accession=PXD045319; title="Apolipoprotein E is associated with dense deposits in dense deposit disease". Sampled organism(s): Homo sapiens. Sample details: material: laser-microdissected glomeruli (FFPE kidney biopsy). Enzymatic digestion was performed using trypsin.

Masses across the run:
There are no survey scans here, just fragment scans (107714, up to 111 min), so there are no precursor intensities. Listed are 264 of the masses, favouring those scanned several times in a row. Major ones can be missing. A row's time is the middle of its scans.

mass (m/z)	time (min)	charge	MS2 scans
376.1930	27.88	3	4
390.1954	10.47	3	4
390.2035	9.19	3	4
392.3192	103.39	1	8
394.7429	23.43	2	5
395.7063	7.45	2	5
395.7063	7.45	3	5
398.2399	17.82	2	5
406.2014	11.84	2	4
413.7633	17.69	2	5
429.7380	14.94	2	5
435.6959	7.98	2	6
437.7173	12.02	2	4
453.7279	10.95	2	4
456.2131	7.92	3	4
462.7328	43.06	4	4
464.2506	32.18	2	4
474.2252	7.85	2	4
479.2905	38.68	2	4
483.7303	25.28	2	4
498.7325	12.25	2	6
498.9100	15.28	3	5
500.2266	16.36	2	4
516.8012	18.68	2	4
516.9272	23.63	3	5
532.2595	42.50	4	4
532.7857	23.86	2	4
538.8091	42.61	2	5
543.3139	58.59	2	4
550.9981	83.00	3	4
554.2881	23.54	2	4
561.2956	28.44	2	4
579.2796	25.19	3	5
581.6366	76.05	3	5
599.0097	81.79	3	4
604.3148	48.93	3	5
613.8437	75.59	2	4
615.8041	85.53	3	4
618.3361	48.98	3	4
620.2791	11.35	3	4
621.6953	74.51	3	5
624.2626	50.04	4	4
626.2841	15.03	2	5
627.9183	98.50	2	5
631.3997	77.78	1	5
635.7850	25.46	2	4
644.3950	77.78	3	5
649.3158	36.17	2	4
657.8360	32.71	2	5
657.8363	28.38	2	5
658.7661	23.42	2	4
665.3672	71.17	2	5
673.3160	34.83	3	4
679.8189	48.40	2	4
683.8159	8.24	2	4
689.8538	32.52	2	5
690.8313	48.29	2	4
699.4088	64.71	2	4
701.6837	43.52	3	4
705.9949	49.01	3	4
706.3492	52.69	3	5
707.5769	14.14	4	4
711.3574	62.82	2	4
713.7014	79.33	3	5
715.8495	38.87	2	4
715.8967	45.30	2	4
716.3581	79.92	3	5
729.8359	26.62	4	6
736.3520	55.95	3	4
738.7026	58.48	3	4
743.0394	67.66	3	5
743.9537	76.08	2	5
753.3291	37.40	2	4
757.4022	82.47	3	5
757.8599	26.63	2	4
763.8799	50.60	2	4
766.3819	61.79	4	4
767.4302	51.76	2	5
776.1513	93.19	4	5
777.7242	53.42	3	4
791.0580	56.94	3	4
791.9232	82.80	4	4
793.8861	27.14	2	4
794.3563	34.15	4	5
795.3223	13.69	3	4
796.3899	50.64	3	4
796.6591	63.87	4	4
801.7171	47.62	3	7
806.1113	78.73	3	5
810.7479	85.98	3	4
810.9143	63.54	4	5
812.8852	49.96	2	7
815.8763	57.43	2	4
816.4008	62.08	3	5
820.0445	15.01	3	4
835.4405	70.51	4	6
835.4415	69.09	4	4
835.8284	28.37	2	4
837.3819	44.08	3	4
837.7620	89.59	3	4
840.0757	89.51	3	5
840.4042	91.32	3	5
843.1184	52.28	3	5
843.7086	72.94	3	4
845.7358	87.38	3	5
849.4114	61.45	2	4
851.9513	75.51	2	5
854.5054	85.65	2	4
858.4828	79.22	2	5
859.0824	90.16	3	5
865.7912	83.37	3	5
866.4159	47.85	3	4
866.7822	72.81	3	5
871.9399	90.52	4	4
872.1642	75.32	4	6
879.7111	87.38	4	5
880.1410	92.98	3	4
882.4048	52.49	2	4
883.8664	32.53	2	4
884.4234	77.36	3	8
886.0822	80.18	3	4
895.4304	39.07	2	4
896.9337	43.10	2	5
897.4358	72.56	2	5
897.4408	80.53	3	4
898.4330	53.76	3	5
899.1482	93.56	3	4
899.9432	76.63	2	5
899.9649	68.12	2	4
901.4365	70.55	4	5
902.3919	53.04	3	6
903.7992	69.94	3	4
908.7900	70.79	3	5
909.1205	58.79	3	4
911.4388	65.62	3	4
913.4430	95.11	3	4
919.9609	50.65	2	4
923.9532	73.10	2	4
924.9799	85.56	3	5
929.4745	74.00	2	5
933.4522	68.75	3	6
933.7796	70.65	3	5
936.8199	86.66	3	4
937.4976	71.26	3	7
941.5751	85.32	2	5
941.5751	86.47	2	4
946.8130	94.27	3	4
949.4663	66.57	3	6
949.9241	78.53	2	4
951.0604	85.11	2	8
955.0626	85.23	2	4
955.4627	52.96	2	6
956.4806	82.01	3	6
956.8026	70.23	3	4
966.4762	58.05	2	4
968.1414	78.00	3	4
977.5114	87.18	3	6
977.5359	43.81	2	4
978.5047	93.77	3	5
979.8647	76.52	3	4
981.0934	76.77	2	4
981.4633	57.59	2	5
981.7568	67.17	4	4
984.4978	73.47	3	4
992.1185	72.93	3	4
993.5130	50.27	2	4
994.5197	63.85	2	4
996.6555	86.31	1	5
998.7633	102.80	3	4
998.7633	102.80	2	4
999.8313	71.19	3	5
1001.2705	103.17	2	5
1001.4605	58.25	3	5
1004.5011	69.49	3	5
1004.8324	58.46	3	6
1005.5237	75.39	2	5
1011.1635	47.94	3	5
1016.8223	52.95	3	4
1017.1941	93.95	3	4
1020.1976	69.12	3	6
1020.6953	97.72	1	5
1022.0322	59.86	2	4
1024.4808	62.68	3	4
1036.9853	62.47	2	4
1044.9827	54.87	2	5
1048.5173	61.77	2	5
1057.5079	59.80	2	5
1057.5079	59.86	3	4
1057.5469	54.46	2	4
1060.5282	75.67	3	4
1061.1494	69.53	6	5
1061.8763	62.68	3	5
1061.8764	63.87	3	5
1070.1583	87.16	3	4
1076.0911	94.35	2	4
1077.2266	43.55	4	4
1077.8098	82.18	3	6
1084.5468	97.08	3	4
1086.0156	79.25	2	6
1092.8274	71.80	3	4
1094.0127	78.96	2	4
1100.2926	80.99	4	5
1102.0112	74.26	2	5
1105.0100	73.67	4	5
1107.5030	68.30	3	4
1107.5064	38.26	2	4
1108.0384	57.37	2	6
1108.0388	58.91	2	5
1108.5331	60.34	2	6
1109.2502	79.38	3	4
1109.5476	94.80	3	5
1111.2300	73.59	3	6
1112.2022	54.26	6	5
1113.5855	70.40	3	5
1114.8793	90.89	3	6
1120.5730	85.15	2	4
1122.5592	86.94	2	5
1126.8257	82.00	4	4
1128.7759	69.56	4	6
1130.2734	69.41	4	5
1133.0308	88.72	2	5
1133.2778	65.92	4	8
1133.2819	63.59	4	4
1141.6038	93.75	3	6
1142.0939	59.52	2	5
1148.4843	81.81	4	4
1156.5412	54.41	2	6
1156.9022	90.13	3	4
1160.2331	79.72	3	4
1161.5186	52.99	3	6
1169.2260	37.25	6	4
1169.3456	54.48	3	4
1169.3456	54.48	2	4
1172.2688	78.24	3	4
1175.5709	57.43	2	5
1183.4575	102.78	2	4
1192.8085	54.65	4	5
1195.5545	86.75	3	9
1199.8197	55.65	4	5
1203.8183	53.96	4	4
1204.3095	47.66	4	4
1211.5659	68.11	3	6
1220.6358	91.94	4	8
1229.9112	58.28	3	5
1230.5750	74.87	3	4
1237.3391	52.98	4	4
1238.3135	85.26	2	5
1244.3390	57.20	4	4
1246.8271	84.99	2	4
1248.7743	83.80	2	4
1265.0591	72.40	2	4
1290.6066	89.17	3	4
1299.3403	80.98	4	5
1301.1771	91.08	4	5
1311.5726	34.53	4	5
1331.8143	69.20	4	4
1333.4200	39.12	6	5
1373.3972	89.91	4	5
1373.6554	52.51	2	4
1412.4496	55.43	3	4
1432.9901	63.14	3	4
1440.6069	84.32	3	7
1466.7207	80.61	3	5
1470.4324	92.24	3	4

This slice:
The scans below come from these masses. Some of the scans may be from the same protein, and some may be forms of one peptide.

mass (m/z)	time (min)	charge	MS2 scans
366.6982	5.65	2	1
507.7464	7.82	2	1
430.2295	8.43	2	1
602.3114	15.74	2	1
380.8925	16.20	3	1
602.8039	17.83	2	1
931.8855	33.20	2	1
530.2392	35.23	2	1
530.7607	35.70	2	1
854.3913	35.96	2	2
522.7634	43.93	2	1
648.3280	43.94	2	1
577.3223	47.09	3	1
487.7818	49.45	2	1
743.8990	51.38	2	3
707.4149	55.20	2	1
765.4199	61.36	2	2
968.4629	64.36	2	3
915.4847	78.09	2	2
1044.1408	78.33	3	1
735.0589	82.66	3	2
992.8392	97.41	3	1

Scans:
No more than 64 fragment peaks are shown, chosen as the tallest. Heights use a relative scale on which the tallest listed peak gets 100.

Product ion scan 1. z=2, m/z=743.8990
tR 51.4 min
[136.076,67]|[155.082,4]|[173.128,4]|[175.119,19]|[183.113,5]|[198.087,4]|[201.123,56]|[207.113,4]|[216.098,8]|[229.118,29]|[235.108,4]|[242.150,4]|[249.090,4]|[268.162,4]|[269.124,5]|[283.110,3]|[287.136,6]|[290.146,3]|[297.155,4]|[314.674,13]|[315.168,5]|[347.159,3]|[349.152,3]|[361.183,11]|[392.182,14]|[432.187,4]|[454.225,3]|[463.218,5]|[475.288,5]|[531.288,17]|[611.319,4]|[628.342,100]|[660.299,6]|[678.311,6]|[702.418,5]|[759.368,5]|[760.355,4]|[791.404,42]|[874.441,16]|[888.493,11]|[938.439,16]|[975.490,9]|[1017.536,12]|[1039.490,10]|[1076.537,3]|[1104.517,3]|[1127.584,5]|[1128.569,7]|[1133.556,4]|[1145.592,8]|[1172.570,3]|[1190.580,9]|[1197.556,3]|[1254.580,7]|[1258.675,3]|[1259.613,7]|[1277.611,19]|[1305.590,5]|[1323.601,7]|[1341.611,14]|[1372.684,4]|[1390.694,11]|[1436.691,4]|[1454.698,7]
Ranked matches:
#1 EVIQEWNLTNIK 0.98
Peak labels: 475.29 [y4], 702.42 [y6], 888.49 [y7], 1017.54 [y8], 1145.59 [y9], 1258.68 [y10], 229.12 [b2], 1127.58 [y9-H2O], 1128.57 [y9-NH3], 201.12 [a2]
Likely also present: DLYANTVLSGGTTM(+15.99)YPGIADR (3+, m/z 744.36): 175.12 [y1], 290.15 [y2], 361.18 [y3], 392.18 [b3], 463.22 [b4], 531.29 [y5], 628.34 [y6], 678.31 [b6], 791.40 [y7], 938.44 [y8], 1039.49 [y9], 1197.56 [y11], 1254.58 [y12], 1341.61 [y13], 1454.70 [y14]

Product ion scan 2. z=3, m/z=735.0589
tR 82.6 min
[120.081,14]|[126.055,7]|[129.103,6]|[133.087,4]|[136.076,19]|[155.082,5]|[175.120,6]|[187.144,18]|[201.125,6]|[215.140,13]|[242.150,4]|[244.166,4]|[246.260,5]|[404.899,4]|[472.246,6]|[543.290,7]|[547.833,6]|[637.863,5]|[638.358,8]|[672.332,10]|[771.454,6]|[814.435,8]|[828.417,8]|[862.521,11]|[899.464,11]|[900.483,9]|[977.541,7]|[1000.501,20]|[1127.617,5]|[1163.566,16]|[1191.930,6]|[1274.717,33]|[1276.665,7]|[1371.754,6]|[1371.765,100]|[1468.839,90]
Ranked matches:
#1 TLAESALQLLYTAK(+27.99)EAGGNPK 0.90
Peak labels: 244.17 [y2], 472.25 [y5], 543.29 [y6], 672.33 [y7], 828.42 [y8], 899.46 [y9], 1000.50 [y10], 1163.57 [y11], 1276.67 [y12], 215.14 [b2], 814.44 [b8], 129.10 [y1-H2O], 187.14 [a2], 136.08 [imm Y]

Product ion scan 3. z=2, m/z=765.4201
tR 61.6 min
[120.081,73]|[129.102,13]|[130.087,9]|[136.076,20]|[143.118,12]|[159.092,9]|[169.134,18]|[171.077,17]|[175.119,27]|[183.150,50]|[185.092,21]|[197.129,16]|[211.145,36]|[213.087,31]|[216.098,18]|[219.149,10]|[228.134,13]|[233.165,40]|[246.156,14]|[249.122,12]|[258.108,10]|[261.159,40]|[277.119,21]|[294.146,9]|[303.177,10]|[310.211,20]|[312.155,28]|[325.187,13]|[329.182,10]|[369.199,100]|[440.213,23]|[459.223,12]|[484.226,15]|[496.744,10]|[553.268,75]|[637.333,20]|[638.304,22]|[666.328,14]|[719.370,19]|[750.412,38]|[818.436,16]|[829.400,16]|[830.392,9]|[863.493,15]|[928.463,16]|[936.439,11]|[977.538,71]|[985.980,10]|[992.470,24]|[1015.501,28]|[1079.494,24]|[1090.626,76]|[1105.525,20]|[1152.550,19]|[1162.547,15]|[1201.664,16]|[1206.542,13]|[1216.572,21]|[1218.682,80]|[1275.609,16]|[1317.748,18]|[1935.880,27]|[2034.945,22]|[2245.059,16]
Ranked matches:
#1 DPVQLNLLYVQ(+0.98)AR 0.95
Peak labels: 175.12 [y1], 246.16 [y2], 637.33 [y5], 750.41 [y6], 863.49 [y7], 977.54 [y8], 1090.63 [y9], 1218.68 [y10], 1317.75 [y11], 213.09 [b2], 312.16 [b3], 440.21 [b4], 1201.66 [y10-NH3], 294.15 [b3-H2O], 185.09 [a2], 325.19 [int. PVQ], 136.08 [imm Y]

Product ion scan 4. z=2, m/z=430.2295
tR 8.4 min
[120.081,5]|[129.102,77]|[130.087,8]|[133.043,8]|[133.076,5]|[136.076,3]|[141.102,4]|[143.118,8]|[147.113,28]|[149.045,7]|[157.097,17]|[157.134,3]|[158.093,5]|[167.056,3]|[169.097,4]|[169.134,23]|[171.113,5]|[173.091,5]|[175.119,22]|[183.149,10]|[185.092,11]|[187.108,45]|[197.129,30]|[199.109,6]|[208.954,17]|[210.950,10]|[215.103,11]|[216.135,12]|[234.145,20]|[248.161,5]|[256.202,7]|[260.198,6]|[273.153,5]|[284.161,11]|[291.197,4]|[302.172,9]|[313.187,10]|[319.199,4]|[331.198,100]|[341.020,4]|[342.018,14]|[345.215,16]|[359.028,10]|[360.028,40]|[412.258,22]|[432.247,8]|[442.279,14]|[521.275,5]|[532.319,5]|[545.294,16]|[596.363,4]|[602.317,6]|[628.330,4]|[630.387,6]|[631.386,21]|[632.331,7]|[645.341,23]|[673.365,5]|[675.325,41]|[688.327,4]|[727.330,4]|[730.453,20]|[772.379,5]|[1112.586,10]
Ranked matches:
#1 VSQPEATK 0.80
Peak labels: 147.11 [y1], 248.16 [y2], 319.20 [y3], 545.29 [y5], 273.15 [y5++], 187.11 [b2], 129.10 [y1-H2O], 130.09 [y1-NH3], 302.17 [y3-NH3], 169.10 [b2-H2O]

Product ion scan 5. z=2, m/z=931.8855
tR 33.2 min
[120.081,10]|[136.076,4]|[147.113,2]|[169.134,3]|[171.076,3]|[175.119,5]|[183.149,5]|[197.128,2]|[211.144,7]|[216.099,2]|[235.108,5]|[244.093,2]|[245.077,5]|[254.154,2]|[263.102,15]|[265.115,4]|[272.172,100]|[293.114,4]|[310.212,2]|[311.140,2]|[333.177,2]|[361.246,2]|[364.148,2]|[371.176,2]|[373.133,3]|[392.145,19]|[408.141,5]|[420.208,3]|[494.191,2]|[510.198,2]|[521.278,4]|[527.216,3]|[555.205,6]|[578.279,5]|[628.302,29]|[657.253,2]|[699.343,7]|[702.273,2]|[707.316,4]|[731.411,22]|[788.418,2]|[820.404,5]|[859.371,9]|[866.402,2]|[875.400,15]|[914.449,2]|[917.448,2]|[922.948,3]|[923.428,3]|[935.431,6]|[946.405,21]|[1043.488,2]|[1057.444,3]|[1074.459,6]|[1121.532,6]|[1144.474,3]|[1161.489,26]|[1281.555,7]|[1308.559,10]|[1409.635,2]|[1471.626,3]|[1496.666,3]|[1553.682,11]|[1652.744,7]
Ranked matches:
#1 FDEYFSQSC(+57.02)APGSDPR 0.99
Peak labels: 175.12 [y1], 272.17 [y2], 628.30 [y6], 699.34 [y7], 859.37 [y8], 946.41 [y9], 1074.46 [y10], 1161.49 [y11], 1308.56 [y12], 1471.63 [y13], 263.10 [b2], 392.15 [b3], 555.21 [b4], 702.27 [b5], 1057.44 [y10-NH3], 1144.47 [y11-NH3], 235.11 [a2], 364.15 [a3], 527.22 [a4], 216.10 [int. SQ], 245.08 [int. DE], 293.11 [int. EY], 311.14 [int. YF], 408.14 [int. DEY], 120.08 [imm F], 136.08 [imm Y]
Likely also present: LPVGSQC(+57.02)SVDLESASGEK (2+, m/z 931.94): 147.11 [y1], 211.14 [b2], 310.21 [b3], 333.18 [y3], 420.21 [y4], 578.28 [y6], 707.32 [y7], 820.40 [y8], 935.43 [y9], 1121.53 [y11], 1281.56 [y12], 1652.74 [y16]

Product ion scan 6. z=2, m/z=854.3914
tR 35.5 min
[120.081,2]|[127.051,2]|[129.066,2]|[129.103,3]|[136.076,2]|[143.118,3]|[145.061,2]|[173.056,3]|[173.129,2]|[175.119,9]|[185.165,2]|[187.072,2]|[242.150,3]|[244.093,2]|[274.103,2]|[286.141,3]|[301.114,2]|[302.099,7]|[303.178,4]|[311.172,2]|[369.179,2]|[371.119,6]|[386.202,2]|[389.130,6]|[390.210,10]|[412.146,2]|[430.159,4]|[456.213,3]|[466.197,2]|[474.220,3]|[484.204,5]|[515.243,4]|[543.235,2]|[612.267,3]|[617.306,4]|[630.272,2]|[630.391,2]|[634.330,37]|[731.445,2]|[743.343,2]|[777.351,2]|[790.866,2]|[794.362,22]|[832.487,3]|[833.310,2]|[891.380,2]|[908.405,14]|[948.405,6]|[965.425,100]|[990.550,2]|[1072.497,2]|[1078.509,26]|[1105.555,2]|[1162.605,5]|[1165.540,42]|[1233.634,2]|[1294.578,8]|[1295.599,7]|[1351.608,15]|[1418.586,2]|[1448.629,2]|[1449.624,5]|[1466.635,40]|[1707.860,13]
Ranked matches:
#1 AGIDGESIGNC(+57.02)PFSQR 0.99
Peak labels: 175.12 [y1], 303.18 [y2], 390.21 [y3], 634.33 [y5], 794.36 [y6], 908.41 [y7], 965.43 [y8], 1078.51 [y9], 1165.54 [y10], 1294.58 [y11], 1351.61 [y12], 1466.64 [y13], 129.07 [b2], 242.15 [b3], 543.24 [b6], 630.27 [b7], 617.31 [y5-NH3], 891.38 [y7-NH3], 948.41 [y8-NH3], 1448.63 [y13-H2O], 612.27 [b7-H2O], 515.24 [a6], 145.06 [int. DG-CO], 173.06 [int. DG], 187.07 [int. GE], 274.10 [int. GES], 286.14 [int. GID], 302.10 [int. DGE], 389.13 [int. DGES], 120.08 [imm F]

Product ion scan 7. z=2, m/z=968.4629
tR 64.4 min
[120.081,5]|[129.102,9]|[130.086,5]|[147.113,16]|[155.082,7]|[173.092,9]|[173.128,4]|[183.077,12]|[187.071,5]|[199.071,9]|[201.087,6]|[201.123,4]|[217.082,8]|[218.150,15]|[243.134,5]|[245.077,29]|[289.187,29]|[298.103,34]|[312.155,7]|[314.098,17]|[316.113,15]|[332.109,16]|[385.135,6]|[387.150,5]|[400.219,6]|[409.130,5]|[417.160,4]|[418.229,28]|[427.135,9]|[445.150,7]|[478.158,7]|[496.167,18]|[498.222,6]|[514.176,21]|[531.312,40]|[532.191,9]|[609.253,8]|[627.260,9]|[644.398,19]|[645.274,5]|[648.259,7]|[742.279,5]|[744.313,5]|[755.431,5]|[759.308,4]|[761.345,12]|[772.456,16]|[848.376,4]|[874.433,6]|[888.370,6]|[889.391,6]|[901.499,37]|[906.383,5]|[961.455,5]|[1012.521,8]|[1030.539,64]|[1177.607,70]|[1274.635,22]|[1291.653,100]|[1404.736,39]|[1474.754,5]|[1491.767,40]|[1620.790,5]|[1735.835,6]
Ranked matches:
#1 EADESLNFEEQILEAAK 0.99
Peak labels: 147.11 [y1], 218.15 [y2], 289.19 [y3], 418.23 [y4], 531.31 [y5], 644.40 [y6], 772.46 [y7], 901.50 [y8], 1030.54 [y9], 1177.61 [y10], 1291.65 [y11], 1404.74 [y12], 1491.77 [y13], 1735.84 [y15], 201.09 [b2], 316.11 [b3], 532.19 [b5], 645.27 [b6], 759.31 [b7], 906.38 [b8], 129.10 [y1-H2O], 130.09 [y1-NH3], 201.12 [y2-NH3], 400.22 [y4-H2O], 755.43 [y7-NH3], 1012.52 [y9-H2O], 1274.64 [y11-NH3], 1474.75 [y13-NH3], 183.08 [b2-H2O], 298.10 [b3-H2O], 514.18 [b5-H2O], 627.26 [b6-H2O], 888.37 [b8-H2O], 173.09 [a2], 187.07 [int. AD], 199.07 [int. ES-H2O], 217.08 [int. ES], 243.13 [int. LE], 245.08 [int. DE], 314.10 [int. DES-H2O], 332.11 [int. DES], 387.15 [int. EEQ], 120.08 [imm F]

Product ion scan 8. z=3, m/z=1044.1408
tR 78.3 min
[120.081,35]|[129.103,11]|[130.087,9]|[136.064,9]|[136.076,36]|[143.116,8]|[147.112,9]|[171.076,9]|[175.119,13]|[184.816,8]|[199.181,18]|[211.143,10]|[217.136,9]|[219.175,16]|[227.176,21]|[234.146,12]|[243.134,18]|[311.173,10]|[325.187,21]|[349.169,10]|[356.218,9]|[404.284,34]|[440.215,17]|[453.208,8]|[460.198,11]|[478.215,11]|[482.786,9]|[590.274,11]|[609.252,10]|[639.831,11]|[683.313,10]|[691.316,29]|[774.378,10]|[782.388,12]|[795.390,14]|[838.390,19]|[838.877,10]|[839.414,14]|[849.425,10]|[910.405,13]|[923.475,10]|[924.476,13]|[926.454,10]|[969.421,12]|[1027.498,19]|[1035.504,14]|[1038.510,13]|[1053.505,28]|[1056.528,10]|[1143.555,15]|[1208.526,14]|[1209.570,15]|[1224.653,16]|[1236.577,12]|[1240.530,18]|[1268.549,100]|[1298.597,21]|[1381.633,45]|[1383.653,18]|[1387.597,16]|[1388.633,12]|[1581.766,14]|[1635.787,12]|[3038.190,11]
Ranked matches:
#1 ELLENPVQPINDMSYFGC(+57.02)LDSVMEN(+0.98)SK 0.90
Peak labels: 147.11 [y1], 234.15 [y2], 349.17 [y3], 478.22 [y4], 609.25 [y5], 1240.53 [y11], 1387.60 [y12], 243.13 [b2], 356.22 [b3], 923.48 [b8], 129.10 [y1-H2O], 130.09 [y1-NH3], 460.20 [y4-H2O], 311.17 [int. NPV], 325.19 [int. PVQ], 440.22 [int. ENPV], 120.08 [imm F], 136.08 [imm Y]

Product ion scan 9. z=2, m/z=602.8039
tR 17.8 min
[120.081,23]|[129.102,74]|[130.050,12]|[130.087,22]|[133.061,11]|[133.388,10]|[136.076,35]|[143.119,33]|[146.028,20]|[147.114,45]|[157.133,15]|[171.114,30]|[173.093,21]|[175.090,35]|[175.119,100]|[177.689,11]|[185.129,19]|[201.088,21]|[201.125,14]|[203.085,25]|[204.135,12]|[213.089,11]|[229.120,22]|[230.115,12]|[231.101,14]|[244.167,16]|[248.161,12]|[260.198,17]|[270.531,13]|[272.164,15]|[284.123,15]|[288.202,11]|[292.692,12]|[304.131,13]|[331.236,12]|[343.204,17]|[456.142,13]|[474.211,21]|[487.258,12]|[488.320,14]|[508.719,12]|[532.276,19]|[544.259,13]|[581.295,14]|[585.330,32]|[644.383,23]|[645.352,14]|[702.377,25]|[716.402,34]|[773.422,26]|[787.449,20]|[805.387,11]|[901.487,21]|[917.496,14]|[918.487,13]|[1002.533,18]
Ranked matches:
#1 MATNAAAQN(+0.98)AIK 0.65
#2 MATNAAAQ(+0.98)NAIK 0.35
Peak labels (best match): 147.11 [y1], 260.20 [y2], 331.24 [y3], 645.35 [y6], 716.40 [y7], 787.45 [y8], 901.49 [y9], 1002.53 [y10], 203.09 [b2], 304.13 [b3], 129.10 [y1-H2O], 130.09 [y1-NH3], 175.09 [a2]

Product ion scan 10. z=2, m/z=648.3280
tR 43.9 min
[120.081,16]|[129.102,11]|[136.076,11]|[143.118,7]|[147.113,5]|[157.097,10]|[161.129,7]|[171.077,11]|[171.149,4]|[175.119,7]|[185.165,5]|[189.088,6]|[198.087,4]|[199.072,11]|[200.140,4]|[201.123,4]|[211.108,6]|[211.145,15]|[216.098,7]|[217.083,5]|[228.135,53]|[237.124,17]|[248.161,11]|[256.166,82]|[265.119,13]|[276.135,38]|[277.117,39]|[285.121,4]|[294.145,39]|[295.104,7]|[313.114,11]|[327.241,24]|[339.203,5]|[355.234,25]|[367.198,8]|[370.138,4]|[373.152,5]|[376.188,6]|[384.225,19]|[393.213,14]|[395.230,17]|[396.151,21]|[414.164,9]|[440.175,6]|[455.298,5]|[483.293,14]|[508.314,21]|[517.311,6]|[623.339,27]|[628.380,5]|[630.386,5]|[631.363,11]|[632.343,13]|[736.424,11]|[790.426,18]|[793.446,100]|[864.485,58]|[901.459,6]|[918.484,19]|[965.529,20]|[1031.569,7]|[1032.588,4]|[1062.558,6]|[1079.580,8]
Ranked matches: none found

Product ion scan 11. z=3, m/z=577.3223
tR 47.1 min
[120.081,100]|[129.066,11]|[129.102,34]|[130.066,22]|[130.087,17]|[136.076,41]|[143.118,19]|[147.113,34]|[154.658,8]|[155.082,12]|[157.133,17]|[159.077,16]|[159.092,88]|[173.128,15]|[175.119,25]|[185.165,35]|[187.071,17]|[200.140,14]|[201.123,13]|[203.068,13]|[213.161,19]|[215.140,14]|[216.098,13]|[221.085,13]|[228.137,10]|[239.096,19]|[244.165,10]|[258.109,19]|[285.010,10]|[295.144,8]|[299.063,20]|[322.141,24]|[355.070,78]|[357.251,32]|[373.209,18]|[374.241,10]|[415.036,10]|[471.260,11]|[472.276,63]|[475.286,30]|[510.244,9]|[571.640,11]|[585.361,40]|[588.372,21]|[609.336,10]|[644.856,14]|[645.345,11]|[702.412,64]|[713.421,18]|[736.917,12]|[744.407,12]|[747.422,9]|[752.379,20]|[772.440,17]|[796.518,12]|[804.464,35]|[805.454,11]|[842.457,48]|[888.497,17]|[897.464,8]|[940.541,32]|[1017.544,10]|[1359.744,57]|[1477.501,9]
Against scan 1, the neutral mass is about 243.16 Da heavier. The peaks in common include that scan's y4, y6, y7 and y8. Shifted by that mass: scan 1's b2 to 472.28 (b4 here).
Ranked matches:
#1 TK(+14.02)EVIQEWNLTNIK 0.85
Peak labels: 147.11 [y1], 374.24 [y3], 475.29 [y4], 588.37 [y5], 702.41 [y6], 888.50 [y7], 1017.54 [y8], 244.17 [b2], 373.21 [b3], 472.28 [b4], 585.36 [b5], 713.42 [b6], 842.46 [b7], 129.10 [y1-H2O], 130.09 [y1-NH3], 571.64 [precursor-NH3+++], 159.09 [imm W]

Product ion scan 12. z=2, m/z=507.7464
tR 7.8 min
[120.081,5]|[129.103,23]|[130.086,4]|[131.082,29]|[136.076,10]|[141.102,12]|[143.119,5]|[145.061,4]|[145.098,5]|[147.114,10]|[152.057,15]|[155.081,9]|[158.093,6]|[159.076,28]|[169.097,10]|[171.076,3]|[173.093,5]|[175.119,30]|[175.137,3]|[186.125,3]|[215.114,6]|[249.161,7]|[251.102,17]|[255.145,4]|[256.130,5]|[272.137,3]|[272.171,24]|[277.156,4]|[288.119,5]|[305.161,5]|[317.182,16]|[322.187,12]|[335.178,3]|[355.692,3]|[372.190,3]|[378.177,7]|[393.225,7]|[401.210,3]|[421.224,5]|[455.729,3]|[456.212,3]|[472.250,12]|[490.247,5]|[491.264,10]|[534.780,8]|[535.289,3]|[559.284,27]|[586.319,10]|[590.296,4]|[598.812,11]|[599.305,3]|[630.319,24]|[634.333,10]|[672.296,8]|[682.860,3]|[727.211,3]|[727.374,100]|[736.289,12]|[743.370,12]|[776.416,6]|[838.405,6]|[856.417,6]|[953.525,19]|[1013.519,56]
Ranked matches:
#1 SAQ(+0.98)PASAEPR 0.99
Peak labels: 175.12 [y1], 272.17 [y2], 401.21 [y3], 472.25 [y4], 559.28 [y5], 630.32 [y6], 727.37 [y7], 856.42 [y8], 159.08 [b2], 288.12 [b3], 456.21 [b5], 158.09 [y1-NH3], 255.15 [y2-NH3], 838.41 [y8-H2O], 131.08 [a2], 141.10 [int. PA-CO], 169.10 [int. PA], 256.13 [int. PAS]

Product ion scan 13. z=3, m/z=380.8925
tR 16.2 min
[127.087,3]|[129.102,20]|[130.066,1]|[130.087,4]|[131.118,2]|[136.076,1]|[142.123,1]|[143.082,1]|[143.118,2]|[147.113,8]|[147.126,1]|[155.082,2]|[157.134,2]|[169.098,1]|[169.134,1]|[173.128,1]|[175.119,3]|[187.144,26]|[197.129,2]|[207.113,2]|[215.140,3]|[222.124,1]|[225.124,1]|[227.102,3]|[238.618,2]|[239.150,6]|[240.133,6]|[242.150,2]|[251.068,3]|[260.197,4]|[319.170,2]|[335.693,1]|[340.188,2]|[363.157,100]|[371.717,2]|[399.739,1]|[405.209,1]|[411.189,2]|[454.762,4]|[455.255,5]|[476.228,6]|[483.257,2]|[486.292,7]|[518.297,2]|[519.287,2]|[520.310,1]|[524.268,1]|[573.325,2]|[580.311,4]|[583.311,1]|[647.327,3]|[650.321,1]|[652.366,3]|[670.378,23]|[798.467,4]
Ranked matches:
#1 TLQKPSPELK 0.99
Peak labels: 147.11 [y1], 260.20 [y2], 486.29 [y4], 573.33 [y5], 670.38 [y6], 335.69 [y6++], 798.47 [y7], 399.74 [y7++], 520.31 [y9++], 215.14 [b2], 129.10 [y1-H2O], 130.09 [y1-NH3], 652.37 [y6-H2O], 454.76 [y8-H2O++], 455.26 [y8-NH3++], 197.13 [b2-H2O], 187.14 [a2], 340.19 [int. PEL], 411.19 [int. PSPE], 524.27 [int. PSPEL]

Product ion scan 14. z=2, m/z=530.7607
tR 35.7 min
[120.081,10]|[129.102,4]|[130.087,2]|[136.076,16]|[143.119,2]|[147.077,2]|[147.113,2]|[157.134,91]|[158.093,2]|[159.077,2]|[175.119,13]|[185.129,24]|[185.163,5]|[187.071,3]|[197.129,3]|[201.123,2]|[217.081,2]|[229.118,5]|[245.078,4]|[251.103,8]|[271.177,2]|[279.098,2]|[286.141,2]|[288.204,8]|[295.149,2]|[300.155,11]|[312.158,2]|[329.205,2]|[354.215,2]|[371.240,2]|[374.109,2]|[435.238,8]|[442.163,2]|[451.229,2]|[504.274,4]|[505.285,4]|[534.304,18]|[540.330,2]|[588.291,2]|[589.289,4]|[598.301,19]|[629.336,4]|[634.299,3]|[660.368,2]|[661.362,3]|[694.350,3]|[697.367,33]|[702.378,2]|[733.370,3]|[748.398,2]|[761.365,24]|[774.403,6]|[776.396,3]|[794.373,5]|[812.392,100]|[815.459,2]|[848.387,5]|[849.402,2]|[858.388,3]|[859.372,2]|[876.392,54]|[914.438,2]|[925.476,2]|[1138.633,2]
Ranked matches:
#1 ALDYYM(+15.99)LR 0.99
Peak labels: 175.12 [y1], 288.20 [y2], 435.24 [y3], 598.30 [y4], 761.37 [y5], 876.39 [y6], 185.13 [b2], 300.16 [b3], 158.09 [y1-NH3], 271.18 [y2-NH3], 371.24 [y3-CH4SO], 534.30 [y4-CH4SO], 697.37 [y5-CH4SO], 812.39 [y6-CH4SO], 858.39 [y6-H2O], 859.37 [y6-NH3], 925.48 [y7-CH4SO], 157.13 [a2], 201.12 [int. LD-CO], 229.12 [int. LD], 251.10 [int. DY-CO], 279.10 [int. DY], 442.16 [int. DYY], 136.08 [imm Y]

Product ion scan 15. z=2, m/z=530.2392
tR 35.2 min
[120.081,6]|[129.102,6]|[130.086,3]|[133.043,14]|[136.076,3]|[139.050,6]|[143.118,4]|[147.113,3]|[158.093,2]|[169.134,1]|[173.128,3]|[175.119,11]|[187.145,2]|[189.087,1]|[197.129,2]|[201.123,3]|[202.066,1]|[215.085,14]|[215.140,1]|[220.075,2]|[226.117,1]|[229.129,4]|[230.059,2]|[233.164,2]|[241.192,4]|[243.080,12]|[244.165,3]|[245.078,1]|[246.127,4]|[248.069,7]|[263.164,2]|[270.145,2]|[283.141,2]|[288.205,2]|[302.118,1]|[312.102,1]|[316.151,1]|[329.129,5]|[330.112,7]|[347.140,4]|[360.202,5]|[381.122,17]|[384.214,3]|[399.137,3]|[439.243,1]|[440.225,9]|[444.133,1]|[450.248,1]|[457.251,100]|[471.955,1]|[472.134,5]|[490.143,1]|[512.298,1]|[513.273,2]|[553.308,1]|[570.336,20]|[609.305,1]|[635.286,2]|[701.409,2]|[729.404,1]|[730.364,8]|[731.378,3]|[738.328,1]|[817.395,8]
Ranked matches:
#1 C(+39.99)VSC(+57.02)LPGQR 0.75
Peak labels: 175.12 [y1], 360.20 [y3], 457.25 [y4], 229.13 [y4++], 570.34 [y5], 730.36 [y6], 817.40 [y7], 243.08 [b2], 330.11 [b3], 490.14 [b4], 158.09 [y1-NH3], 439.24 [y4-H2O], 440.23 [y4-NH3], 553.31 [y5-NH3], 312.10 [b3-H2O], 472.13 [b4-H2O], 215.09 [a2], 302.12 [a3], 220.08 [int. SC(+57.02)-CO], 230.06 [int. SC(+57.02)-H2O], 248.07 [int. SC(+57.02)], 283.14 [int. PGQ], 329.13 [int. VSC(+57.02)-H2O], 347.14 [int. VSC(+57.02)], 133.04 [imm C(cam)]

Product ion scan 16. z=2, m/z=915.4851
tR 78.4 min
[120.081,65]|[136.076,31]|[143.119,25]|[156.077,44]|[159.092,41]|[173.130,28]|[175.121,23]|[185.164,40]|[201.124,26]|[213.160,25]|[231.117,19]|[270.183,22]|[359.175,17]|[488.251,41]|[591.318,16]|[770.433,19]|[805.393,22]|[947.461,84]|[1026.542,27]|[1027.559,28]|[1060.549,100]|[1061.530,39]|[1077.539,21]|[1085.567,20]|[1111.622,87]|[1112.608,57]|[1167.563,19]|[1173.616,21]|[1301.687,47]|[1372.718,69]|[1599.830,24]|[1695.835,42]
Ranked matches:
#1 MVGGIAQIIAAQEEMLR 0.99
Peak labels: 175.12 [y1], 805.39 [y6], 947.46 [y8], 1060.55 [y9], 1173.62 [y10], 1301.69 [y11], 1372.72 [y12], 1599.83 [y15], 231.12 [b2], 770.43 [b8]

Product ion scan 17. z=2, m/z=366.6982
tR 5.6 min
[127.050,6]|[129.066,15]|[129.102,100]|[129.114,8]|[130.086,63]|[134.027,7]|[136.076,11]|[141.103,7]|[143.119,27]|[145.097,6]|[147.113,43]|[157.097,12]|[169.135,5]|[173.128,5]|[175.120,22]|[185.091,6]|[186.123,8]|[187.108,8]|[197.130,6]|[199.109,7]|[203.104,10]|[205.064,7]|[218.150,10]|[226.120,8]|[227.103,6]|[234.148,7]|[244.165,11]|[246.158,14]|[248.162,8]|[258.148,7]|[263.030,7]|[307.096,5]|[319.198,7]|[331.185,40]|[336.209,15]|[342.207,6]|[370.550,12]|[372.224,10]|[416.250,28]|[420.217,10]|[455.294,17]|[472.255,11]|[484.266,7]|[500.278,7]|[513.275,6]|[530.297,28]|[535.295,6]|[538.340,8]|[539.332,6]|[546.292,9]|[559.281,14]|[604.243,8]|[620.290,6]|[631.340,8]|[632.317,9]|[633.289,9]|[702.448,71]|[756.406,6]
Ranked matches:
#1 TTNPTAK 0.99
Peak labels: 147.11 [y1], 218.15 [y2], 319.20 [y3], 416.25 [y4], 530.30 [y5], 631.34 [y6], 203.10 [b2], 129.10 [y1-H2O], 130.09 [y1-NH3], 185.09 [b2-H2O]

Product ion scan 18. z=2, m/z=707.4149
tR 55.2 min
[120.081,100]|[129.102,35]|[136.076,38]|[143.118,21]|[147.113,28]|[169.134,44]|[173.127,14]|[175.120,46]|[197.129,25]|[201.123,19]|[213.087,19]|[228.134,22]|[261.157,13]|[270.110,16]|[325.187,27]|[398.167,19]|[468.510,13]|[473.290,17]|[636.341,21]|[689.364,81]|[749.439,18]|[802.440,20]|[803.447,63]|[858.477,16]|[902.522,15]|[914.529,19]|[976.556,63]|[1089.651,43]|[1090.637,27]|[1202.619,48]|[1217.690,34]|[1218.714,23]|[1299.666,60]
Ranked matches:
#1 PVQLNLLYVQAR 0.99
Peak labels: 175.12 [y1], 473.29 [y4], 636.34 [y5], 749.44 [y6], 976.56 [y8], 1089.65 [y9], 1217.69 [y10], 197.13 [b2], 325.19 [b3], 169.13 [a2], 136.08 [imm Y]

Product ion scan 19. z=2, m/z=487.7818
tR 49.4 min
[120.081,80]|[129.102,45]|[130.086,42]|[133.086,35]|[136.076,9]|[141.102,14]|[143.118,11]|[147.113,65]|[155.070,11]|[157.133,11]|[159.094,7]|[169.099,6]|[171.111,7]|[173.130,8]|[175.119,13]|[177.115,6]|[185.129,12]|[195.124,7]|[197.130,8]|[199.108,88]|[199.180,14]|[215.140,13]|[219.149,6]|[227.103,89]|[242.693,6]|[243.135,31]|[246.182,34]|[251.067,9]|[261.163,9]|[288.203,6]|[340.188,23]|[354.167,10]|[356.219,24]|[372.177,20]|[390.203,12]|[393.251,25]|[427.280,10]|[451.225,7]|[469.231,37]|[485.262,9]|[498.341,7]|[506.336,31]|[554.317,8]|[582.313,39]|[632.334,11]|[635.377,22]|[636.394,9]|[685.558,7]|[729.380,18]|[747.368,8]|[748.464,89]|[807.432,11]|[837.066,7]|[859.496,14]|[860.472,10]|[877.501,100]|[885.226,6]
Ranked matches:
#1 PEIELFVK 0.99
Peak labels: 147.11 [y1], 246.18 [y2], 393.25 [y3], 506.34 [y4], 635.38 [y5], 748.46 [y6], 877.50 [y7], 227.10 [b2], 340.19 [b3], 469.23 [b4], 582.31 [b5], 729.38 [b6], 129.10 [y1-H2O], 130.09 [y1-NH3], 859.50 [y7-H2O], 860.47 [y7-NH3], 451.23 [b4-H2O], 199.11 [a2], 554.32 [a5], 215.14 [int. EI-CO], 243.14 [int. EI], 261.16 [int. LF], 354.17 [int. EIE-H2O], 356.22 [int. IEL], 372.18 [int. EIE], 390.20 [int. ELF], 485.26 [int. EIEL], 120.08 [imm F]

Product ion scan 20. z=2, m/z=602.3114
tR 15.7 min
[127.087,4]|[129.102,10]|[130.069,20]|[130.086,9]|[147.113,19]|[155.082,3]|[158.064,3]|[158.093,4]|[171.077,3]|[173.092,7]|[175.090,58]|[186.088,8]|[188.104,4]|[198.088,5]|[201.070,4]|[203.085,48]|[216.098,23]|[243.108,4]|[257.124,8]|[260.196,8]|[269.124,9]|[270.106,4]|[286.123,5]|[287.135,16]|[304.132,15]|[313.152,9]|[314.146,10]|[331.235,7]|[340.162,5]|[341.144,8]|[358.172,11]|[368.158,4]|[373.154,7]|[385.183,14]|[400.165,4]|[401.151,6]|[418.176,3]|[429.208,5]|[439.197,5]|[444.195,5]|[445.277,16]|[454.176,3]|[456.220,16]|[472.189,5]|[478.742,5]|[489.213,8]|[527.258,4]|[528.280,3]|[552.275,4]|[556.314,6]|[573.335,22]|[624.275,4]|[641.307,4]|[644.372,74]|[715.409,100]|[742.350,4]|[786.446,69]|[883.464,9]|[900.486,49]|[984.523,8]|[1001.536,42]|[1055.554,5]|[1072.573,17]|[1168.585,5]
Ranked matches:
#1 MATNAAAQNAIK 0.99
Peak labels: 147.11 [y1], 260.20 [y2], 331.24 [y3], 445.28 [y4], 573.34 [y5], 644.37 [y6], 715.41 [y7], 786.45 [y8], 900.49 [y9], 1001.54 [y10], 1072.57 [y11], 203.09 [b2], 304.13 [b3], 418.18 [b4], 489.21 [b5], 129.10 [y1-H2O], 130.09 [y1-NH3], 556.31 [y5-NH3], 883.46 [y9-NH3], 1055.55 [y11-NH3], 528.28 [y11-NH3++], 286.12 [b3-H2O], 400.17 [b4-H2O], 401.15 [b4-NH3], 472.19 [b5-NH3], 175.09 [a2], 155.08 [int. AT-H2O], 158.09 [int. NA-CO], 173.09 [int. AT], 186.09 [int. NA], 188.10 [int. TN-CO], 198.09 [int. TN-H2O], 216.10 [int. TN], 243.11 [int. QN], 257.12 [int. NAA], 269.12 [int. ATN-H2O], 287.14 [int. ATN], 314.15 [int. AQN], 358.17 [int. ATNA], 385.18 [int. AAQN]

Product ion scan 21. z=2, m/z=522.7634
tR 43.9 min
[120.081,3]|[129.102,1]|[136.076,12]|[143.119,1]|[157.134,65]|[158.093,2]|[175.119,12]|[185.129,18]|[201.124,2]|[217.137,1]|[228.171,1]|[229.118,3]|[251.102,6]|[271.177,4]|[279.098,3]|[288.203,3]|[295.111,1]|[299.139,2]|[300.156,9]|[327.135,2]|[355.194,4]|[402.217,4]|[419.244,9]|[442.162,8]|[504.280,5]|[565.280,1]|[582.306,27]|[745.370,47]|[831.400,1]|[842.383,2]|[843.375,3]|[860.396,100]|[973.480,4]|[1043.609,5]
Against scan 14, the neutral mass is about 15.99 Da lighter. Recurring here: that scan's b2, b3, y1 and y2. Shifted by that mass: that scan's y3 to 419.24, y4 to 582.31, y5 to 745.37, y6 to 860.40.
Ranked matches:
#1 ALDYYMLR 0.99
Peak labels: 175.12 [y1], 288.20 [y2], 419.24 [y3], 582.31 [y4], 745.37 [y5], 860.40 [y6], 973.48 [y7], 185.13 [b2], 300.16 [b3], 158.09 [y1-NH3], 271.18 [y2-NH3], 402.22 [y3-NH3], 565.28 [y4-NH3], 842.38 [y6-H2O], 843.38 [y6-NH3], 157.13 [a2], 201.12 [int. LD-CO], 229.12 [int. LD], 251.10 [int. DY-CO], 279.10 [int. DY], 295.11 [int. YM], 299.14 [int. YY-CO], 327.14 [int. YY], 442.16 [int. DYY], 136.08 [imm Y]

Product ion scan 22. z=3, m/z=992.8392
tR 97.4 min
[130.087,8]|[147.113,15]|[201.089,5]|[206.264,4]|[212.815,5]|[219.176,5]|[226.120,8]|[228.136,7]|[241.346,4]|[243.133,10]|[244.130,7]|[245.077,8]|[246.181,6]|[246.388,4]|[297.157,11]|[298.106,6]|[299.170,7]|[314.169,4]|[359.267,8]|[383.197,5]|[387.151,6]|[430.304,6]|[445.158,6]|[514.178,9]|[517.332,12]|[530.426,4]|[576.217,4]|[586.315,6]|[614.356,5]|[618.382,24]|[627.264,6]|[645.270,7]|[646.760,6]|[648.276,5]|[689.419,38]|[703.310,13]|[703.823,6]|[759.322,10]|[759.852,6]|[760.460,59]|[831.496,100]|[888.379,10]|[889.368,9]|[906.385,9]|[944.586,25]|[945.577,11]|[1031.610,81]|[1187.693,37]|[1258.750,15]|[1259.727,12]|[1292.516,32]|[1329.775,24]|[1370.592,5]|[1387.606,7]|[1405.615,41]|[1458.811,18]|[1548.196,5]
Against scan 7, this peptide measures about 1040.58 Da heavier. Recurring here: that scan's b2, b6, b7, b8 and y1. Moved by the same mass: scan 7's y2 to 1258.75 (y13 here), y3 to 1329.78 (y14 here), y4 to 1458.81 (y15 here).
Ranked matches:
#1 EADESLNFEEQILEAAK(+27.99)SIAAATSALVK 0.90
Peak labels: 147.11 [y1], 246.18 [y2], 359.27 [y3], 430.30 [y4], 517.33 [y5], 618.38 [y6], 689.42 [y7], 760.46 [y8], 831.50 [y9], 944.59 [y10], 1031.61 [y11], 1187.69 [y12], 1258.75 [y13], 1329.78 [y14], 1458.81 [y15], 201.09 [b2], 445.16 [b4], 645.27 [b6], 759.32 [b7], 906.39 [b8], 1292.52 [b11], 1405.62 [b12], 130.09 [y1-NH3], 298.11 [b3-H2O], 514.18 [b5-H2O], 627.26 [b6-H2O], 888.38 [b8-H2O], 889.37 [b8-NH3], 1387.61 [b12-H2O], 226.12 [int. K(+27.99)S-H2O], 228.14 [int. LN], 243.13 [int. LE], 244.13 [int. K(+27.99)S], 245.08 [int. DE], 299.17 [int. AAK(+27.99)], 314.17 [int. LEA], 387.15 [int. EEQ]

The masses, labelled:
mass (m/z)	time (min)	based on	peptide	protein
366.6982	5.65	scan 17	TTNPTAK	TLN1
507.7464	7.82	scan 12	SAQ(+0.98)PASAEPR	TLN1
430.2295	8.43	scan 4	VSQPEATK (uncertain)	LTF, if the peptide is right
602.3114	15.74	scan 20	MATNAAAQNAIK	TLN1
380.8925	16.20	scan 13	TLQKPSPELK	TLN1
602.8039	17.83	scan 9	MATNAAAQN(+0.98)AIK (site uncertain)	TLN1
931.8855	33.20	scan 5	FDEYFSQSC(+57.02)APGSDPR	LTF
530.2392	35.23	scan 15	C(+39.99)VSC(+57.02)LPGQR (uncertain)	TLN1, if the peptide is right
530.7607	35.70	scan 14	ALDYYM(+15.99)LR	TLN1
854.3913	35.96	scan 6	AGIDGESIGNC(+57.02)PFSQR	CLIC5
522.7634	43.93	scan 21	ALDYYMLR	TLN1
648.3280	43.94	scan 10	not assigned	-
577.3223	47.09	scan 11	TK(+14.02)EVIQEWNLTNIK	TLN1
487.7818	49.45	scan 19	PEIELFVK	a variant or close relative of CLIC5
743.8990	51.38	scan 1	EVIQEWNLTNIK	TLN1
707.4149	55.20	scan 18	PVQLNLLYVQAR	TLN1 (or a close relative)
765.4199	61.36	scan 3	DPVQLNLLYVQ(+0.98)AR	TLN1 (or a close relative)
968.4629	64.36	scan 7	EADESLNFEEQILEAAK	TLN1
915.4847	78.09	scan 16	MVGGIAQIIAAQEEMLR	TLN1
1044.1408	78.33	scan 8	ELLENPVQPINDMSYFGC(+57.02)LDSVMEN(+0.98)SK	TLN1
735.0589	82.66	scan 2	TLAESALQLLYTAK(+27.99)EAGGNPK	TLN1
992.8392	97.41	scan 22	EADESLNFEEQILEAAK(+27.99)SIAAATSALVK	TLN1

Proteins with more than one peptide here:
- Scans 1, 2, 3, 7, 8, 9, 11, 12, 13, 14, 16, 17, 18, 20, 21 and 22: 14 peptides of Talin-1 (TLN1, Q9Y490). These scans cover residues 67-74, 208-220, 344-357, 625-634, 899-910, 1375-1401, 1516-1522, 1767-1787, 2257-2266, 2334-2361 and 2494-2510 of its 2541 residues. 2 of the peptides could also come from a close relative. Scan 15 may belong here too.
- Scans 6 and 19: 2 peptides of Chloride intracellular channel protein 5 (CLIC5, Q9NZA1) or of its close relatives.